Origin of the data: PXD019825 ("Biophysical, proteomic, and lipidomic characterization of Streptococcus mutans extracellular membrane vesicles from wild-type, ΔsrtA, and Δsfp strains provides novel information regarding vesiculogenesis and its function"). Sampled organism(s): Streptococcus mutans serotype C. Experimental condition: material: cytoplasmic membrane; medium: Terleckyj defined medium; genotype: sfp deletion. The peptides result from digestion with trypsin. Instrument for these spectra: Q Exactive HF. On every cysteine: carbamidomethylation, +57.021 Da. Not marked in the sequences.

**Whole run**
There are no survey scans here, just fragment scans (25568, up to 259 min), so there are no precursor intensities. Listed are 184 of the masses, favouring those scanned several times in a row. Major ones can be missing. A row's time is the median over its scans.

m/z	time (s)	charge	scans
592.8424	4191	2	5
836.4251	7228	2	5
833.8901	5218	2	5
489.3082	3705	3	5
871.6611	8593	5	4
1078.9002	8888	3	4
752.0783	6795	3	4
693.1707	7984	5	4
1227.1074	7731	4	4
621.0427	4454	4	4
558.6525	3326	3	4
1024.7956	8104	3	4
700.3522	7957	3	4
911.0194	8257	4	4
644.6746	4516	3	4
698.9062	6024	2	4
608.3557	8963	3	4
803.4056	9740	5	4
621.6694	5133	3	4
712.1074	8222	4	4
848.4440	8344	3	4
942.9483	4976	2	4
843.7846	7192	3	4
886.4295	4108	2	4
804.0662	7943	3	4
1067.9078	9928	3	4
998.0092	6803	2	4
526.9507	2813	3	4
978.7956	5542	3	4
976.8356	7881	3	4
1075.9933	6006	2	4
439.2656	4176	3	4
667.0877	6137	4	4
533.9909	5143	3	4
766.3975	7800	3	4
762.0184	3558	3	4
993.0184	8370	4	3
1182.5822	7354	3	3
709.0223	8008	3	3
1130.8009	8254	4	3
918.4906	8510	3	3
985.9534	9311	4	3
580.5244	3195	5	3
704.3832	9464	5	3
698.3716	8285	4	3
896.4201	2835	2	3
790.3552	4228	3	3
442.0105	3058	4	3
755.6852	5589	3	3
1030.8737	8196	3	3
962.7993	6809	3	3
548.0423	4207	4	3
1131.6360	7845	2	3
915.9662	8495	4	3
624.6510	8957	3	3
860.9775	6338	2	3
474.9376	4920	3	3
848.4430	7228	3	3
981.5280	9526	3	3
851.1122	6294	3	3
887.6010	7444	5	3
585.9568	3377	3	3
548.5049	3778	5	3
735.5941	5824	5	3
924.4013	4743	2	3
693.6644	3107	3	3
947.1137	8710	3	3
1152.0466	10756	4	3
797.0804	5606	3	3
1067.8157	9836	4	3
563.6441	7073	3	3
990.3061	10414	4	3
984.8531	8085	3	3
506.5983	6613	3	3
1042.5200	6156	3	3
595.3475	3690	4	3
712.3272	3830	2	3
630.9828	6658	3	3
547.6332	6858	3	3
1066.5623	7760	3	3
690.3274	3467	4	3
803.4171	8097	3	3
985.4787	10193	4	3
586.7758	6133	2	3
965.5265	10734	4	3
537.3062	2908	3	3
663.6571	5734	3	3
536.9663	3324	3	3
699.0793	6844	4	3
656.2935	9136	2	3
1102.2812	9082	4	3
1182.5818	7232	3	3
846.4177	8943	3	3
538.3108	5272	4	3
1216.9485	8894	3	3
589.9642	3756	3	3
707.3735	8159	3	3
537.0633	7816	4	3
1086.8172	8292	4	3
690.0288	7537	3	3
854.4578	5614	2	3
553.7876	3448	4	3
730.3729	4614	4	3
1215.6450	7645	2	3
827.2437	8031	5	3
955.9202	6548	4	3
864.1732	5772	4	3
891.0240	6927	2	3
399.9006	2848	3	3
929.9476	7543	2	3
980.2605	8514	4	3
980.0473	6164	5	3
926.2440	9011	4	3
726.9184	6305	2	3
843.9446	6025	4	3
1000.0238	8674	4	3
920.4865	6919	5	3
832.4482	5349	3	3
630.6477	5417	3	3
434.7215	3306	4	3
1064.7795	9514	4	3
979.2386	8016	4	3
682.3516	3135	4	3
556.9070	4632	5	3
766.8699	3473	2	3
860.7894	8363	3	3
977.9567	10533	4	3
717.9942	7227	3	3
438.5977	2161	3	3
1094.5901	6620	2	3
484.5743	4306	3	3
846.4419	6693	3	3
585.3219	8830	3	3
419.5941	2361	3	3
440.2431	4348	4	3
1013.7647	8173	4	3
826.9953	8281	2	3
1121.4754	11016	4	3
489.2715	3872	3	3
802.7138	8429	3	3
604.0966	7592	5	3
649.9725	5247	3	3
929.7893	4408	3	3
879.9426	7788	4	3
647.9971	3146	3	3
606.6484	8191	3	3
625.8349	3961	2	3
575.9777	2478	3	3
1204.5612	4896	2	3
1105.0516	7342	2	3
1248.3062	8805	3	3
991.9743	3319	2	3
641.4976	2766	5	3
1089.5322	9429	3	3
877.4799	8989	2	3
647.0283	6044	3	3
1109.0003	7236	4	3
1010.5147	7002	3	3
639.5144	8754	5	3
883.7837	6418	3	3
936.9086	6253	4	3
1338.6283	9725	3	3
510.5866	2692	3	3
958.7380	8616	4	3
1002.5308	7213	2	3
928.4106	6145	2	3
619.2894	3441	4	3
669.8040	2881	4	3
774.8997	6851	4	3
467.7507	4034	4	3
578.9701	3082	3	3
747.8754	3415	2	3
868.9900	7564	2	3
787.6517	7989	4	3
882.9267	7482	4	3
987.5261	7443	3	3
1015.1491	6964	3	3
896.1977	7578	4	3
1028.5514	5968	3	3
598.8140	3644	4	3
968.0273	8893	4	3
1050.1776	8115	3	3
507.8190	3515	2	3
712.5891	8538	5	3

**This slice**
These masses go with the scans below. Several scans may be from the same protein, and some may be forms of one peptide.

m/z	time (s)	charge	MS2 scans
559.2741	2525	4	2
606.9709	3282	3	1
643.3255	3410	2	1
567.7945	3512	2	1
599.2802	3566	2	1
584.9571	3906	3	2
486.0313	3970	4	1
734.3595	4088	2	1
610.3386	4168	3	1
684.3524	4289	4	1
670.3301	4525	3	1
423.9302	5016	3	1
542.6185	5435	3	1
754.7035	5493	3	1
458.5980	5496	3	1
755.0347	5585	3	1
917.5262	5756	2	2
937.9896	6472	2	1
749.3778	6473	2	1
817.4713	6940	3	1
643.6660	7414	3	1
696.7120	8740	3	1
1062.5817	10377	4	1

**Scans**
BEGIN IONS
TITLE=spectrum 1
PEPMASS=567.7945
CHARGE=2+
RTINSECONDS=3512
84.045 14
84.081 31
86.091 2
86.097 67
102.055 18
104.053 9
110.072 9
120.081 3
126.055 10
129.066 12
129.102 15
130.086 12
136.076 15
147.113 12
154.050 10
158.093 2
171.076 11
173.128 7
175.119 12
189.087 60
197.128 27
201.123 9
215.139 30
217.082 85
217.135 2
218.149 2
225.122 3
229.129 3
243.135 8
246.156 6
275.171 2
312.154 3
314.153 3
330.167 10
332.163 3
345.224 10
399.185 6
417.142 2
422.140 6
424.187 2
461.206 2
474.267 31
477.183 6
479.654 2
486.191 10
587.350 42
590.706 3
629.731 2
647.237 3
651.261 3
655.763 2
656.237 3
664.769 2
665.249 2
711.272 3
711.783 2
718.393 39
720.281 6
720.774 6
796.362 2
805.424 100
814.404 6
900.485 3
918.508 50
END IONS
Proposed sequence: SELSMIEVAR (99%)
Protein: Probable DNA-directed RNA polymerase subunit delta (rpoE, Q8DWG2)
Explained peaks: Imm-E-H2O (84.045), Imm-L/I (86.097), Imm-E (102.055), Imm-M (104.053), y1-NH3 (158.093), internal LS-CO (173.128), y1 (175.119), a2 (189.087), internal LS (201.123), internal EL-CO (215.139), b2 (217.082), internal EL-H2O (225.122), y2-NH3 (229.129), internal EL (243.135), y2 (246.156), b3-H2O (312.154), internal LSM-H2O (314.153), b3 (330.167), internal LSM (332.163), y3 (345.224), b4-H2O (399.185), internal ELSM (461.206), y4 (474.267), y5 (587.350), y6 (718.393), y7 (805.424), y8 (918.508)

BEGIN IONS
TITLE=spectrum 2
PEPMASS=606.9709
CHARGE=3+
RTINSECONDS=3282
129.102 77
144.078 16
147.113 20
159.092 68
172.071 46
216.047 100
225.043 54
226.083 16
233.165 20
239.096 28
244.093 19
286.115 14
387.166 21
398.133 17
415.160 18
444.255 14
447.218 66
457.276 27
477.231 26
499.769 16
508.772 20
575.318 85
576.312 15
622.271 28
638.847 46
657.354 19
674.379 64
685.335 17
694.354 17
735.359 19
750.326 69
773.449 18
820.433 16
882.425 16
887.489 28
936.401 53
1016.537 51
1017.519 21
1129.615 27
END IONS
Proposed sequence: NGNEQFIENVVKGNEK (99%)
Protein: Glycine--tRNA ligase beta subunit (glyS, Q8CWY5)
Explained peaks: y1-H2O (129.102), a2 (144.078), y1 (147.113), b2 (172.071), internal NE-H2O (226.083), internal NE (244.093), b3 (286.115), b4-NH3 (398.133), b4 (415.160), y8(2+) (444.255), y4 (447.218), y9-H2O(2+) (499.769), y9(2+) (508.772), y5 (575.318), y11(2+) (638.847), y6-NH3 (657.354), y6 (674.379), y12-NH3(2+) (694.354), y7 (773.449), y8 (887.489), y9 (1016.537), y10 (1129.615)
Another precursor seems to contribute: AEHFHLFWGSESQDK (3+, m/z 606.61): y4 (477.231), b5 (622.271), b6 (735.359), y7 (750.326), b7 (882.425), y8 (936.401)

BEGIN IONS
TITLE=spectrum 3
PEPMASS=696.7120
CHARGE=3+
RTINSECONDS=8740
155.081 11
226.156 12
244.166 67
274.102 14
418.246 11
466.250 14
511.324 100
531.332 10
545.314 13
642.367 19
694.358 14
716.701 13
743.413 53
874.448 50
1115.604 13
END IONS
Proposed sequence: LGAGFIVALTGDVMTMPGLPK (90%)
Protein: Formate--tetrahydrofolate ligase (fhs, Q59925)
Explained peaks: internal PG (155.081), y2-H2O (226.156), y2 (244.166), internal TGD (274.102), y5 (511.324), y6 (642.367), y7 (743.413), y8 (874.448), b12 (1115.604)

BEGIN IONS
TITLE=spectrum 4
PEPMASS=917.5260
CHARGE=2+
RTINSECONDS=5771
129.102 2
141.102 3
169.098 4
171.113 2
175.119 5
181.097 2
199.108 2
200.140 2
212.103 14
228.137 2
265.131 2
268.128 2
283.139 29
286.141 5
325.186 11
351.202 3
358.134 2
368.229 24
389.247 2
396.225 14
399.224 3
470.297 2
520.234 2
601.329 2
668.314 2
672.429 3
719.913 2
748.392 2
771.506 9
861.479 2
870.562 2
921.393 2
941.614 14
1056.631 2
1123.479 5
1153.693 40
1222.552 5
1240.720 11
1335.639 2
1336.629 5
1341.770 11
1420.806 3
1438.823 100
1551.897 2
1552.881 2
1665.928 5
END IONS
Proposed sequence: APNLPTSPDAVVIVATIR (99%)
Protein: Formate--tetrahydrofolate ligase (fhs, Q59925)
Explained peaks: a2 (141.102), b2 (169.098), internal AV (171.113), y1 (175.119), internal PT-H2O (181.097), internal PT (199.108), internal PN (212.103), b3-H2O (265.131), internal PTS-H2O (268.128), b3 (283.139), internal PTS (286.141), internal PNL (325.186), a4 (368.229), y3 (389.247), b4 (396.225), internal LPTS (399.224), y6 (672.429), y14(2+) (719.913), y7 (771.506), y8 (870.562), y9 (941.614), y10 (1056.631), y11 (1153.693), y12 (1240.720), y13 (1341.770), y14-H2O (1420.806), y14 (1438.823), y15 (1551.897), y16 (1665.928)

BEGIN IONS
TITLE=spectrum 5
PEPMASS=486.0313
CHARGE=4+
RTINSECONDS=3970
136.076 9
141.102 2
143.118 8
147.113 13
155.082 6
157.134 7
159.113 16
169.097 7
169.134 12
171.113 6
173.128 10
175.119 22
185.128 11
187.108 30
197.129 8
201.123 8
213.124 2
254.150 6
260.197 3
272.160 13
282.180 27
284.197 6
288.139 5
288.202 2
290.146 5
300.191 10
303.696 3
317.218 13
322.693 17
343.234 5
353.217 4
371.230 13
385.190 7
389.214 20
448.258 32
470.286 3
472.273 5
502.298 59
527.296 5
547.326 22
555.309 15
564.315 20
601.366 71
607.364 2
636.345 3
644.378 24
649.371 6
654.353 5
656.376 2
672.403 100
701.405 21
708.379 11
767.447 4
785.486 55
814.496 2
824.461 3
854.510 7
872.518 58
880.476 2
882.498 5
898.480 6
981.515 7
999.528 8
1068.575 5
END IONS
Proposed sequence: KTMIAIREPSLGPVMGIK (99%)
Protein: Formate--tetrahydrofolate ligase (fhs, Q59925)
Explained peaks: y1 (147.113), y3(2+) (159.113), b2-NH3 (213.124), internal GPV (254.150), y2 (260.197), internal VMG (288.139), y3-NH3 (300.191), y3 (317.218), y6(2+) (322.693), internal GPVM (385.190), y4 (448.258), b8(2+) (472.273), b5-H2O (527.296), y5 (547.326), b10-H2O(2+) (555.309), b10(2+) (564.315), y6 (644.378), b12(2+) (649.371), y7 (701.405), b7 (814.496)
Another precursor seems to contribute: VSLAVLVDR (2+, m/z 486.30): y1 (175.119), b2 (187.108), y2 (290.146), b4 (371.230), y3 (389.214), y4 (502.298), y5 (601.366), y6 (672.403), y7 (785.486), y8 (872.518)

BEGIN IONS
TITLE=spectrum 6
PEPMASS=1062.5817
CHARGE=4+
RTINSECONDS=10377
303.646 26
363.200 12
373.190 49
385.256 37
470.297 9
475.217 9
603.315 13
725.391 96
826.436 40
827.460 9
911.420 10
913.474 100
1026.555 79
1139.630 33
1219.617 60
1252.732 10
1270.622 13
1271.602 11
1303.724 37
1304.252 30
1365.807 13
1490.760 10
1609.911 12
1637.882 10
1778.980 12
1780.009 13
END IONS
Proposed sequence: QLMPVYDKPMIYYPLSTLMLAGIKDILIISTPQDLPR (90%)
Protein: Glucose-1-phosphate thymidylyltransferase (rmlA, P95778)
Explained peaks: y6(2+) (363.200), b3 (373.190), y3 (385.256), internal IKDI (470.297), internal PVYD (475.217), internal PVYDK (603.315), y6 (725.391), y7 (826.436), y8 (913.474), y9 (1026.555), y10 (1139.630), y11 (1252.732), y12 (1365.807)

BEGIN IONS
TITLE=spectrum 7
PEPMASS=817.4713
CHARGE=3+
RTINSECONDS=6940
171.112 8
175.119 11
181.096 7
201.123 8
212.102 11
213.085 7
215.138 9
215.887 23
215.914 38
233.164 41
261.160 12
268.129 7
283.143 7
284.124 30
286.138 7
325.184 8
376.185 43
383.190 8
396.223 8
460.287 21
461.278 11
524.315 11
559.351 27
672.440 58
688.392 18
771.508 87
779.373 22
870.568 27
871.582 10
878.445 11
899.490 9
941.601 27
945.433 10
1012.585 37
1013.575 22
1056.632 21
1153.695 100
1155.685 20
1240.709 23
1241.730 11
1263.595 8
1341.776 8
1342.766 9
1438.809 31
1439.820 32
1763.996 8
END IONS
Relative to scan 4, this peptide measures about 616.35 Da heavier. Shared peaks include that scan's y7, y8, y9, y10, y11, y12, y13 and y14. Shifted by that mass: scan 4's b3 to 899.490 (b8 here), b4 to 1012.585 (b9 here).
Proposed sequence: FLDIKAPNLPTSPDAVVIVATIR (99%)
Protein: Formate--tetrahydrofolate ligase (fhs, Q59925)
Explained peaks: internal AV (171.112), y1 (175.119), internal PN (212.102), internal PD (213.085), internal TI (215.138), a2 (233.164), b2 (261.160), internal PTS-H2O (268.129), internal PDA (284.124), internal PTS (286.138), internal PNL (325.184), b3 (376.185), internal PTSP (383.190), internal APNL (396.223), y4 (460.287), y5 (559.351), y6 (672.440), b6 (688.392), y7 (771.508), y8 (870.568), b8 (899.490), y9 (941.601), b9 (1012.585), y10 (1056.632), y11 (1153.695), y12 (1240.709), y13 (1341.776), y14 (1438.809), y14 iso1 (1439.820)

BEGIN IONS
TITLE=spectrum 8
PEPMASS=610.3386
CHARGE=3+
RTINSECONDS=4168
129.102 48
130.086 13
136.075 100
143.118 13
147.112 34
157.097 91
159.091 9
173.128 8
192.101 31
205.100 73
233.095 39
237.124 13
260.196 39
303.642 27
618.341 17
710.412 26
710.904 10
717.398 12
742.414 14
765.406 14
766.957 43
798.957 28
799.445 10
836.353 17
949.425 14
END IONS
Proposed sequence: TMIAIREPSLGPVM[+15.9949]GIK (90%)
Protein: Formate--tetrahydrofolate ligase (fhs, Q59925)
Explained peaks: y1-H2O (129.102), y1-NH3 (130.086), y1 (147.112), a2 (205.100), b2 (233.095), y2 (260.196), y7 (717.398), y14(2+) (742.414), y15-CH4SO(2+) (766.957), y15(2+) (798.957)

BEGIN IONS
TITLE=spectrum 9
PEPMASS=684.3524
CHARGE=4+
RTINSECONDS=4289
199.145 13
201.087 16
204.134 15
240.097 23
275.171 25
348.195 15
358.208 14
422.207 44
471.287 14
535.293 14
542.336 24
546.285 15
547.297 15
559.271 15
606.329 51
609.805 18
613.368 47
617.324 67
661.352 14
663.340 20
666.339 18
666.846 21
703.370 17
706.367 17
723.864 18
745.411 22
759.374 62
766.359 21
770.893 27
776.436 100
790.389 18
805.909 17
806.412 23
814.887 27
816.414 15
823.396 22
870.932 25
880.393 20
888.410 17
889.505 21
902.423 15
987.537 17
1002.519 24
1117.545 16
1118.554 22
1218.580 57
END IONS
Proposed sequence: TKQIAAYLAEQADLTDQEKAEIER (99%)
Protein: Glycine--tRNA ligase beta subunit (glyS, Q8CWY5)
Explained peaks: internal AE (201.087), b3 (358.208), b4 (471.287), b5 (542.336), y4 (546.285), y9(2+) (559.271), y10(2+) (609.805), b6 (613.368), y5 (617.324), y11(2+) (666.339), y11(2+) iso1 (666.846), y12(2+) (723.864), y6 (745.411), y13(2+) (759.374), b7 (776.436), y14-NH3(2+) (814.887), y14(2+) (823.396), b8 (889.505), y8 (1002.519), y9 (1117.545), y10 (1218.580)

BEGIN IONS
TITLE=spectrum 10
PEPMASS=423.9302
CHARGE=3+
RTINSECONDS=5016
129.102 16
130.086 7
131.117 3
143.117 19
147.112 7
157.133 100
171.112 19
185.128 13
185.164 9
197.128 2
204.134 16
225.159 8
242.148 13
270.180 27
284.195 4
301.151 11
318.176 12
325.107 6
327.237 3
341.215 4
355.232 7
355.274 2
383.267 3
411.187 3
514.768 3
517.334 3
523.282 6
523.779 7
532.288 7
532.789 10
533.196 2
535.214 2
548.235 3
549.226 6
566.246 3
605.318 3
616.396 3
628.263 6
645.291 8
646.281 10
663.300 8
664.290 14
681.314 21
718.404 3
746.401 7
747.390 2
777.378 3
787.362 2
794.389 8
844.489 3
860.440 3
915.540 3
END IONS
Proposed sequence: LQIADLVEKLK (90%)
Protein: Glycine--tRNA ligase beta subunit (glyS, Q8CWY5)
Explained peaks: y1-H2O (129.102), y1-NH3 (130.086), y1 (147.112), b2 (242.148), a3 (327.237), b3 (355.232), y4 (517.334), b5-H2O (523.282), y5 (616.396), y8 (915.540)

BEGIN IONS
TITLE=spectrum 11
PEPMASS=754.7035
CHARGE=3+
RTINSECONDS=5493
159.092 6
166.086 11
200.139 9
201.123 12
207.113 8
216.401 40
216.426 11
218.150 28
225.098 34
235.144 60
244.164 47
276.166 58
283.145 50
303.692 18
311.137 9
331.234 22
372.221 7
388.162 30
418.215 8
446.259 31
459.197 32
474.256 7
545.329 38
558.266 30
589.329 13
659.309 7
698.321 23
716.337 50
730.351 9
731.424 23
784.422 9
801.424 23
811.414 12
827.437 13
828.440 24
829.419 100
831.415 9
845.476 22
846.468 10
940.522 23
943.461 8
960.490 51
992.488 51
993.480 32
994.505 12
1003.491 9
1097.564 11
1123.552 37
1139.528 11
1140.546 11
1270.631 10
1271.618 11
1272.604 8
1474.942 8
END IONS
Proposed sequence: SHYAVTGLYFYDNSVVDIAK (90%)
Protein: Glucose-1-phosphate thymidylyltransferase (rmlA, P95778)
Explained peaks: y2-H2O (200.139), y2-NH3 (201.123), y2 (218.150), b2 (225.098), internal YF-CO (283.145), internal YF (311.137), y3 (331.234), b3 (388.162), y4 (446.259), b4 (459.197), y5 (545.329), b5 (558.266), b6 (659.309), b7-H2O (698.321), b7 (716.337), y7 (731.424), a8 (801.424), b8-H2O (811.414), y8-NH3 (828.440), b8 (829.419), y8 (845.476), y9-NH3 (943.461), y9 (960.490), b9 (992.488), y10 (1123.552), y11 (1270.631)

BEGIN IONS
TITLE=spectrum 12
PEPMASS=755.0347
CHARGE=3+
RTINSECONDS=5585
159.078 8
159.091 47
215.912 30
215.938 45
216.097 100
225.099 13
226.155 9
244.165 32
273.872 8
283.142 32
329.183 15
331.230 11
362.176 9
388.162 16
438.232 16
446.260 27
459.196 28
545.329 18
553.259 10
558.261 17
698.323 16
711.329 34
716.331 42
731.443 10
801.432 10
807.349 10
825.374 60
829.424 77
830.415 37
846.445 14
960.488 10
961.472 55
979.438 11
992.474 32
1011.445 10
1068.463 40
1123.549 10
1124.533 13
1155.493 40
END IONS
Relative to scan 11, this peptide measures about 0.99 Da heavier. Recurring here: that scan's b4, b5, b7, b8, b9, y3, y4 and y5. Moved by the same mass: scan 11's y9 to 961.472, y10 to 1124.533.
Proposed sequence: SHYAVTGLYFYDN[+0.9840]SVVDIAK (95%)
Protein: Glucose-1-phosphate thymidylyltransferase (rmlA, P95778)
Explained peaks: b2 (225.099), y3 (331.230), b3 (388.162), y4 (446.260), b4 (459.196), y5 (545.329), b5 (558.261), b7-H2O (698.323), b7 (716.331), y7 (731.443), b8 (829.424), y8 (846.445), y9 (961.472), b9 (992.474), y10 (1124.533)

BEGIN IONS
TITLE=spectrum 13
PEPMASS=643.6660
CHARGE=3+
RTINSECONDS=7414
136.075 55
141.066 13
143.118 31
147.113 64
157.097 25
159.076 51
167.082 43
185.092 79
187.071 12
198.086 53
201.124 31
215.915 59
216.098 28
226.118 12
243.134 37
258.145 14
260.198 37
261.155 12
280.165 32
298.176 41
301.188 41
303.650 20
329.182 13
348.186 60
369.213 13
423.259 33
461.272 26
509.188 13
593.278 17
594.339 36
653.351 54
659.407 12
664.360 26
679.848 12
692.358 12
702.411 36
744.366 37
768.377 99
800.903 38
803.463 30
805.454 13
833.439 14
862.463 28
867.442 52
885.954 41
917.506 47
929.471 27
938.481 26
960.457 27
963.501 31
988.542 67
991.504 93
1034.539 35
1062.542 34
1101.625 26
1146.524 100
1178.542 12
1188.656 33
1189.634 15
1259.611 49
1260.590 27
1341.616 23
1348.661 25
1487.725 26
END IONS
Proposed sequence: NLIETVEKFLTYSDEK (90%)
Protein: Recombinase (IGS65_007650, A0AAX1K219)
Explained peaks: Imm-Y (136.075), y1 (147.113), y2-H2O (258.145), b10(2+) (594.339), b6-NH3 (653.351), y11(2+) (679.848), y10 (1259.611)

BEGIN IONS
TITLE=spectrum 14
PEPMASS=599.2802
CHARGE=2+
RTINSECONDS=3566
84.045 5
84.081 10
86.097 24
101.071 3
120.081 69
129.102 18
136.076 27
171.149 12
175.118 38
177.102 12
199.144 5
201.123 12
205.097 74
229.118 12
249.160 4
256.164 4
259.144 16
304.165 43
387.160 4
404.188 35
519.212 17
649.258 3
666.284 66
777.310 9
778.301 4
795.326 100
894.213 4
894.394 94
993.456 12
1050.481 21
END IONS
Proposed sequence: FGVVEFDNDR (99%)
Protein: Glucose-1-phosphate thymidylyltransferase (rmlA, P95778)
Explained peaks: Imm-E-H2O (84.045), Imm-F (120.081), internal VV-CO (171.149), y1 (175.118), a2 (177.102), internal VV (199.144), internal VE-CO (201.123), b2 (205.097), internal VE (229.118), internal GVV (256.164), b3 (304.165), y3-NH3 (387.160), y3 (404.188), y4 (519.212), y5-NH3 (649.258), y5 (666.284), y6-H2O (777.310), y6-NH3 (778.301), y6 (795.326), y7 (894.394), y8 (993.456), y9 (1050.481)

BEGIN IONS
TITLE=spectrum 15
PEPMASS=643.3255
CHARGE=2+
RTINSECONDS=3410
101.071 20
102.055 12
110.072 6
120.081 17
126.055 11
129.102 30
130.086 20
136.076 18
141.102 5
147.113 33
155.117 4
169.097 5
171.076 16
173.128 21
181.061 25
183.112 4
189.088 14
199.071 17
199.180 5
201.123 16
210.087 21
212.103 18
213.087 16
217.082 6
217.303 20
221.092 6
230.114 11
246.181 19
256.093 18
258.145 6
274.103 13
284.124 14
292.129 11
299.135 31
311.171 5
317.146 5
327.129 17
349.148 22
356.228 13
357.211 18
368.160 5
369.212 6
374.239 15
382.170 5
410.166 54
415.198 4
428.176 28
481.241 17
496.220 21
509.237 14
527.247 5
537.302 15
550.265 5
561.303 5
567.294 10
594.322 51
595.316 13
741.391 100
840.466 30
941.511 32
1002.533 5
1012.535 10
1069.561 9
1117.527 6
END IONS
Proposed sequence: ESGATVFGYQVK (99%)
Protein: Glucose-1-phosphate thymidylyltransferase (rmlA, P95778)
Explained peaks: Imm-Q (101.071), a1 (102.055), Imm-F (120.081), y1-H2O (129.102), y1-NH3 (130.086), Imm-Y (136.076), y1 (147.113), internal TV-CO (173.128), internal TV-H2O (183.112), a2 (189.088), b2-H2O (199.071), internal TV (201.123), internal GAT-H2O (212.103), b2 (217.082), internal GY (221.092), internal GAT (230.114), y2 (246.181), b3-H2O (256.093), b3 (274.103), internal YQ (292.129), internal SGAT (317.146), b4-H2O (327.129), internal GYQ (349.148), y3-H2O (356.228), y3-NH3 (357.211), internal FGY (368.160), y3 (374.239), b5-H2O (428.176), internal FGYQ (496.220), b6-H2O (527.247), y4 (537.302), y5 (594.322), y6 (741.391), y7 (840.466), y8 (941.511), y9 (1012.535), y10 (1069.561)

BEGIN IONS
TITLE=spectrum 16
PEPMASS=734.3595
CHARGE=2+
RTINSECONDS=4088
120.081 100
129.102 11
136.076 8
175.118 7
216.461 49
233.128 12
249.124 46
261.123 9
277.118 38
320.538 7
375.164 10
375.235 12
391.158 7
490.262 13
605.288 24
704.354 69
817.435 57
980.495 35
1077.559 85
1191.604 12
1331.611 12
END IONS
Proposed sequence: FENPYIVDDVTR (99%)
Protein: Mannitol-1-phosphate 5-dehydrogenase (mtlD, Q02418)
Explained peaks: Imm-F (120.081), Imm-Y (136.076), y1 (175.118), internal PY-CO (233.128), a2 (249.124), internal PY (261.123), b2 (277.118), internal NPY (375.164), y3 (375.235), b3 (391.158), y4 (490.262), y5 (605.288), y6 (704.354), y7 (817.435), y8 (980.495), y9 (1077.559), y10 (1191.604)

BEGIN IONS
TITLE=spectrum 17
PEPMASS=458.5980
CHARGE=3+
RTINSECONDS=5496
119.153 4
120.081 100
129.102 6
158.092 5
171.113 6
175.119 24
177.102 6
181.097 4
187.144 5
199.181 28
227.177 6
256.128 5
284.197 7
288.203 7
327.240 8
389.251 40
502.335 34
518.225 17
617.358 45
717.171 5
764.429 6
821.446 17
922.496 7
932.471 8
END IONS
Proposed sequence: LLGAPTGFDITIR (99%)
Protein: Formate--tetrahydrofolate ligase (fhs, Q59925)
Explained peaks: Imm-F (120.081), y1-NH3 (158.092), internal LG (171.113), y1 (175.119), a2 (199.181), b2 (227.177), internal PTG (256.128), b3 (284.197), y2 (288.203), y3 (389.251), y4 (502.335), internal PTGFD (518.225), y5 (617.358), y6 (764.429), y7 (821.446), y8 (922.496)

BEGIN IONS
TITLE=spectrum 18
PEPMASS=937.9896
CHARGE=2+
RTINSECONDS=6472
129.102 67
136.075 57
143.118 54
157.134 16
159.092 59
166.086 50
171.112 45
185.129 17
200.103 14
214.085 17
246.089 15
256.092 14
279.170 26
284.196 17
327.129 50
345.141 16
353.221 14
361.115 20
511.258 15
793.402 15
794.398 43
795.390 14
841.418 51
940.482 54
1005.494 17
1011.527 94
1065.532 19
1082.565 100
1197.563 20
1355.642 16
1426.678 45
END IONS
Proposed sequence: KPAALNMDVAADGTALGLF (90%)
Protein: Formate--tetrahydrofolate ligase (fhs, Q59925)
Explained peaks: internal VA-CO (143.118), internal AL-CO (157.134), y1 (166.086), internal VA (171.112), internal AL (185.129), internal NM (246.089), y2 (279.170), internal LGL (284.196), internal ADGT (345.141), internal NMD (361.115), y8 (793.402), b8 (841.418), b9 (940.482), b10 (1011.527), b11-NH3 (1065.532), b11 (1082.565), b12 (1197.563), b14 (1355.642), b15 (1426.678)

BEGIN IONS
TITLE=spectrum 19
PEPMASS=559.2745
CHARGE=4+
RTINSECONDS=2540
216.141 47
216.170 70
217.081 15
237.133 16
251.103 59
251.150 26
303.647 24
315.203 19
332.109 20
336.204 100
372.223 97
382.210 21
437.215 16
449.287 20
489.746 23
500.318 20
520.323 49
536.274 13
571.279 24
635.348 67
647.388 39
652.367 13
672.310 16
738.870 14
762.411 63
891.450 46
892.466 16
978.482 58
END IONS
Proposed sequence: VVHLADQQSDYSEDFKGPAK (99%)
Protein: Glycine--tRNA ligase beta subunit (glyS, Q8CWY5)
Explained peaks: b4-H2O(2+) (216.141), internal SE (217.081), internal VH (237.133), internal YS (251.103), internal HL (251.150), y3 (315.203), internal SED (332.109), b3 (336.204), y4 (372.223), b7(2+) (382.210), internal HLAD (437.215), b4 (449.287), b9(2+) (489.746), y5 (500.318), b5 (520.323), y10(2+) (571.279), b6 (635.348), y6 (647.388), b12(2+) (672.310), y7 (762.411), y8 (891.450), b9 (978.482)

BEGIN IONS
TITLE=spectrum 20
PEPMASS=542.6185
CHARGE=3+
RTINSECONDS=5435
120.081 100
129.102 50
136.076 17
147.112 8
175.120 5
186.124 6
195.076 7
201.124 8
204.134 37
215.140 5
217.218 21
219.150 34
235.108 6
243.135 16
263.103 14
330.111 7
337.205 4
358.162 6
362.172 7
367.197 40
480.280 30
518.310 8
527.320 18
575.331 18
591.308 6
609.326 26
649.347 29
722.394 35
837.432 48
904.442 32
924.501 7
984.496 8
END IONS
Proposed sequence: KLGIDFDDLELYGK (99%)
Protein: a variant or close relative of Formate--tetrahydrofolate ligase (fhs, Q59925)
Explained peaks: Imm-F (120.081), y1-H2O (129.102), Imm-Y (136.076), y1 (147.112), y2-H2O (186.124), y2 (204.134), internal LE-CO (215.140), internal DF-CO (235.108), internal LE (243.135), internal DF (263.103), internal DLE (358.162), y3 (367.197), y4 (480.280), b5 (527.320), y5-H2O (591.308), y5 (609.326), y7 (837.432), b8 (904.442)

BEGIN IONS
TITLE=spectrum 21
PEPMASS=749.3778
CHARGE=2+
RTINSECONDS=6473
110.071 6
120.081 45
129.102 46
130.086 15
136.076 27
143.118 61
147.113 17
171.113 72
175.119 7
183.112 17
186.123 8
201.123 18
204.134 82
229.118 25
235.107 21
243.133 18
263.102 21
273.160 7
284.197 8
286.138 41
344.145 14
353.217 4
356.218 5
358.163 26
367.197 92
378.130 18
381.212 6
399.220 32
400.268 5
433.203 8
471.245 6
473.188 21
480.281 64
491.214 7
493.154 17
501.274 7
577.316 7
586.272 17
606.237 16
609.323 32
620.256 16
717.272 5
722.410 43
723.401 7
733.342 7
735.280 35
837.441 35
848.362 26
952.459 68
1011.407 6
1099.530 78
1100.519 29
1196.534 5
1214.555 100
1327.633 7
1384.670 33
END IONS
Against scan 20, this peptide measures about 128.09 Da lighter. Shared peaks include scan 20's y1, y2, y3, y4, y5 and y7. Shifted by that mass: scan 20's b5 to 399.220 (b4 here).
Proposed sequence: LGIDFDDLELYGK (99%)
Protein: a variant or close relative of Formate--tetrahydrofolate ligase (fhs, Q59925)
Explained peaks: Imm-F (120.081), y1-H2O (129.102), y1-NH3 (130.086), Imm-Y (136.076), a2 (143.118), y1 (147.113), b2 (171.113), y2-H2O (186.123), internal ID-CO (201.123), y2 (204.134), internal ID (229.118), internal DF-CO (235.107), internal LE (243.133), internal DF (263.102), b3 (284.197), internal GID (286.138), internal DDL (344.145), internal LEL (356.218), internal DLE (358.163), y3 (367.197), internal DFD (378.130), b4-H2O (381.212), b4 (399.220), internal DLEL (471.245), internal DDLE (473.188), y4 (480.281), internal IDFD (491.214), internal DFDD (493.154), y5 (609.323), y6 (722.410), y7 (837.441), y8 (952.459), y9 (1099.530), y10-H2O (1196.534), y10 (1214.555), y11 (1327.633), y12 (1384.670)

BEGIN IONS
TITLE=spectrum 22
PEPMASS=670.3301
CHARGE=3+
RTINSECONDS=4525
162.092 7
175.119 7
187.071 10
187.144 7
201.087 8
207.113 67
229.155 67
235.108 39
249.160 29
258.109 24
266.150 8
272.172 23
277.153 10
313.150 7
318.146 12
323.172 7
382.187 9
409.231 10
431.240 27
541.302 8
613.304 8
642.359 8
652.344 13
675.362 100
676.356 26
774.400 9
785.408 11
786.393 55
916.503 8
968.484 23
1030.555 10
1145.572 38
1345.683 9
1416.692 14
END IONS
Proposed sequence: YATAGEASIDNIQPFHFK (90%)
Protein: Amidophosphoribosyltransferase (purF, A0AAX1K2K2)
Explained peaks: internal GE (187.071), internal EA (201.087), a2 (207.113), b2 (235.108), internal AGE (258.109), y2-NH3 (277.153), b3-H2O (318.146), internal PFH (382.187), y3 (431.240), y5 (675.362), y6-NH3 (786.393), y7 (916.503), y8 (1030.555), y9 (1145.572), y11 (1345.683)

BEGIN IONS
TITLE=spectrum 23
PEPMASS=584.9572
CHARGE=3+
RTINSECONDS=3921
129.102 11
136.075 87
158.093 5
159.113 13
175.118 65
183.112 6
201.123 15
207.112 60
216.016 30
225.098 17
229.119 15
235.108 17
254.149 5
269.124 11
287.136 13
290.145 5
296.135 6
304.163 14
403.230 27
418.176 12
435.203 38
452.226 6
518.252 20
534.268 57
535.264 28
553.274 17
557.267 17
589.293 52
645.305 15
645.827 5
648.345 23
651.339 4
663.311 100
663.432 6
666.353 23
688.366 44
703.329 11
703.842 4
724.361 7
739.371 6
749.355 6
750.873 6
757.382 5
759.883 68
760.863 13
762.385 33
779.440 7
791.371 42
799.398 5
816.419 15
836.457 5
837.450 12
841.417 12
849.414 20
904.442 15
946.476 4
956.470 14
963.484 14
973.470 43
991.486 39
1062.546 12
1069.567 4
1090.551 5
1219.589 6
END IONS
Proposed sequence: AYLDRGDLSVEVMER (99%)
Protein: Glucose-1-phosphate thymidylyltransferase (rmlA, P95778)
Explained peaks: Imm-Y (136.075), y1-NH3 (158.093), y1 (175.118), internal LS-H2O (183.112), internal LS (201.123), a2 (207.112), internal LD (229.119), b2 (235.108), y2-NH3 (287.136), y2 (304.163), y3-NH3 (418.176), y3 (435.203), y4 (534.268), y5-H2O (645.305), y11(2+) (645.827), y5 (663.311), y12(2+) (703.329), y13-H2O(2+) (750.873), y13(2+) (759.883), y6 (762.385), b7 (791.371), y14(2+) (841.417), y7 (849.414), b8 (904.442), a9 (963.484), b9-H2O (973.470), b9 (991.486), b10 (1090.551), b11 (1219.589)

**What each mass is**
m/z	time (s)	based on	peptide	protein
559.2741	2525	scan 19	VVHLADQQSDYSEDFKGPAK	glyS
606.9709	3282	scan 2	NGNEQFIENVVKGNEK	glyS
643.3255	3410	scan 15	ESGATVFGYQVK	rmlA
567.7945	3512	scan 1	SELSMIEVAR	rpoE
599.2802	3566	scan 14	FGVVEFDNDR	rmlA
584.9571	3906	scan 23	AYLDRGDLSVEVMER	rmlA
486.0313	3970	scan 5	KTMIAIREPSLGPVMGIK	fhs
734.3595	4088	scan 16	FENPYIVDDVTR	mtlD
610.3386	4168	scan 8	TMIAIREPSLGPVM[+15.9949]GIK	fhs
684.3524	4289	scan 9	TKQIAAYLAEQADLTDQEKAEIER	glyS
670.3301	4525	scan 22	YATAGEASIDNIQPFHFK	purF
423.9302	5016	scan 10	LQIADLVEKLK	glyS
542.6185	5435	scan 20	KLGIDFDDLELYGK	a variant or close relative of fhs
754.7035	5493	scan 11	SHYAVTGLYFYDNSVVDIAK	rmlA
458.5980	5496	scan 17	LLGAPTGFDITIR	fhs
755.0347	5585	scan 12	SHYAVTGLYFYDN[+0.9840]SVVDIAK	rmlA
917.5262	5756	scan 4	APNLPTSPDAVVIVATIR	fhs
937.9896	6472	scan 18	KPAALNMDVAADGTALGLF	fhs
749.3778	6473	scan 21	LGIDFDDLELYGK	a variant or close relative of fhs
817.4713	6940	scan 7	FLDIKAPNLPTSPDAVVIVATIR	fhs
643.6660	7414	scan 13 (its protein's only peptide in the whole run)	NLIETVEKFLTYSDEK	Recombinase (A0AAX1K219) (rests on one peptide)
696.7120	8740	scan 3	LGAGFIVALTGDVMTMPGLPK	fhs
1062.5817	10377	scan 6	QLMPVYDKPMIYYPLSTLMLAGIKDILIISTPQDLPR	rmlA

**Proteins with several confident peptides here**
- Scans 2, 9, 10 and 19: 4 peptides of Glycine--tRNA ligase beta subunit (glyS, Q8CWY5). These scans cover residues 57-76, 302-317, 336-346 and 364-387 of its 679 residues.
- Scans 3, 4, 5, 7, 8, 17, 18, 20 and 21: 9 peptides of Formate--tetrahydrofolate ligase (fhs, Q59925) or of its close relatives.
- Scans 6, 11, 12, 14, 15 and 23: 5 peptides of Glucose-1-phosphate thymidylyltransferase (rmlA, P95778). These scans cover residues 24-60, 127-138, 143-152, 166-185 and 203-217 of its 289 residues.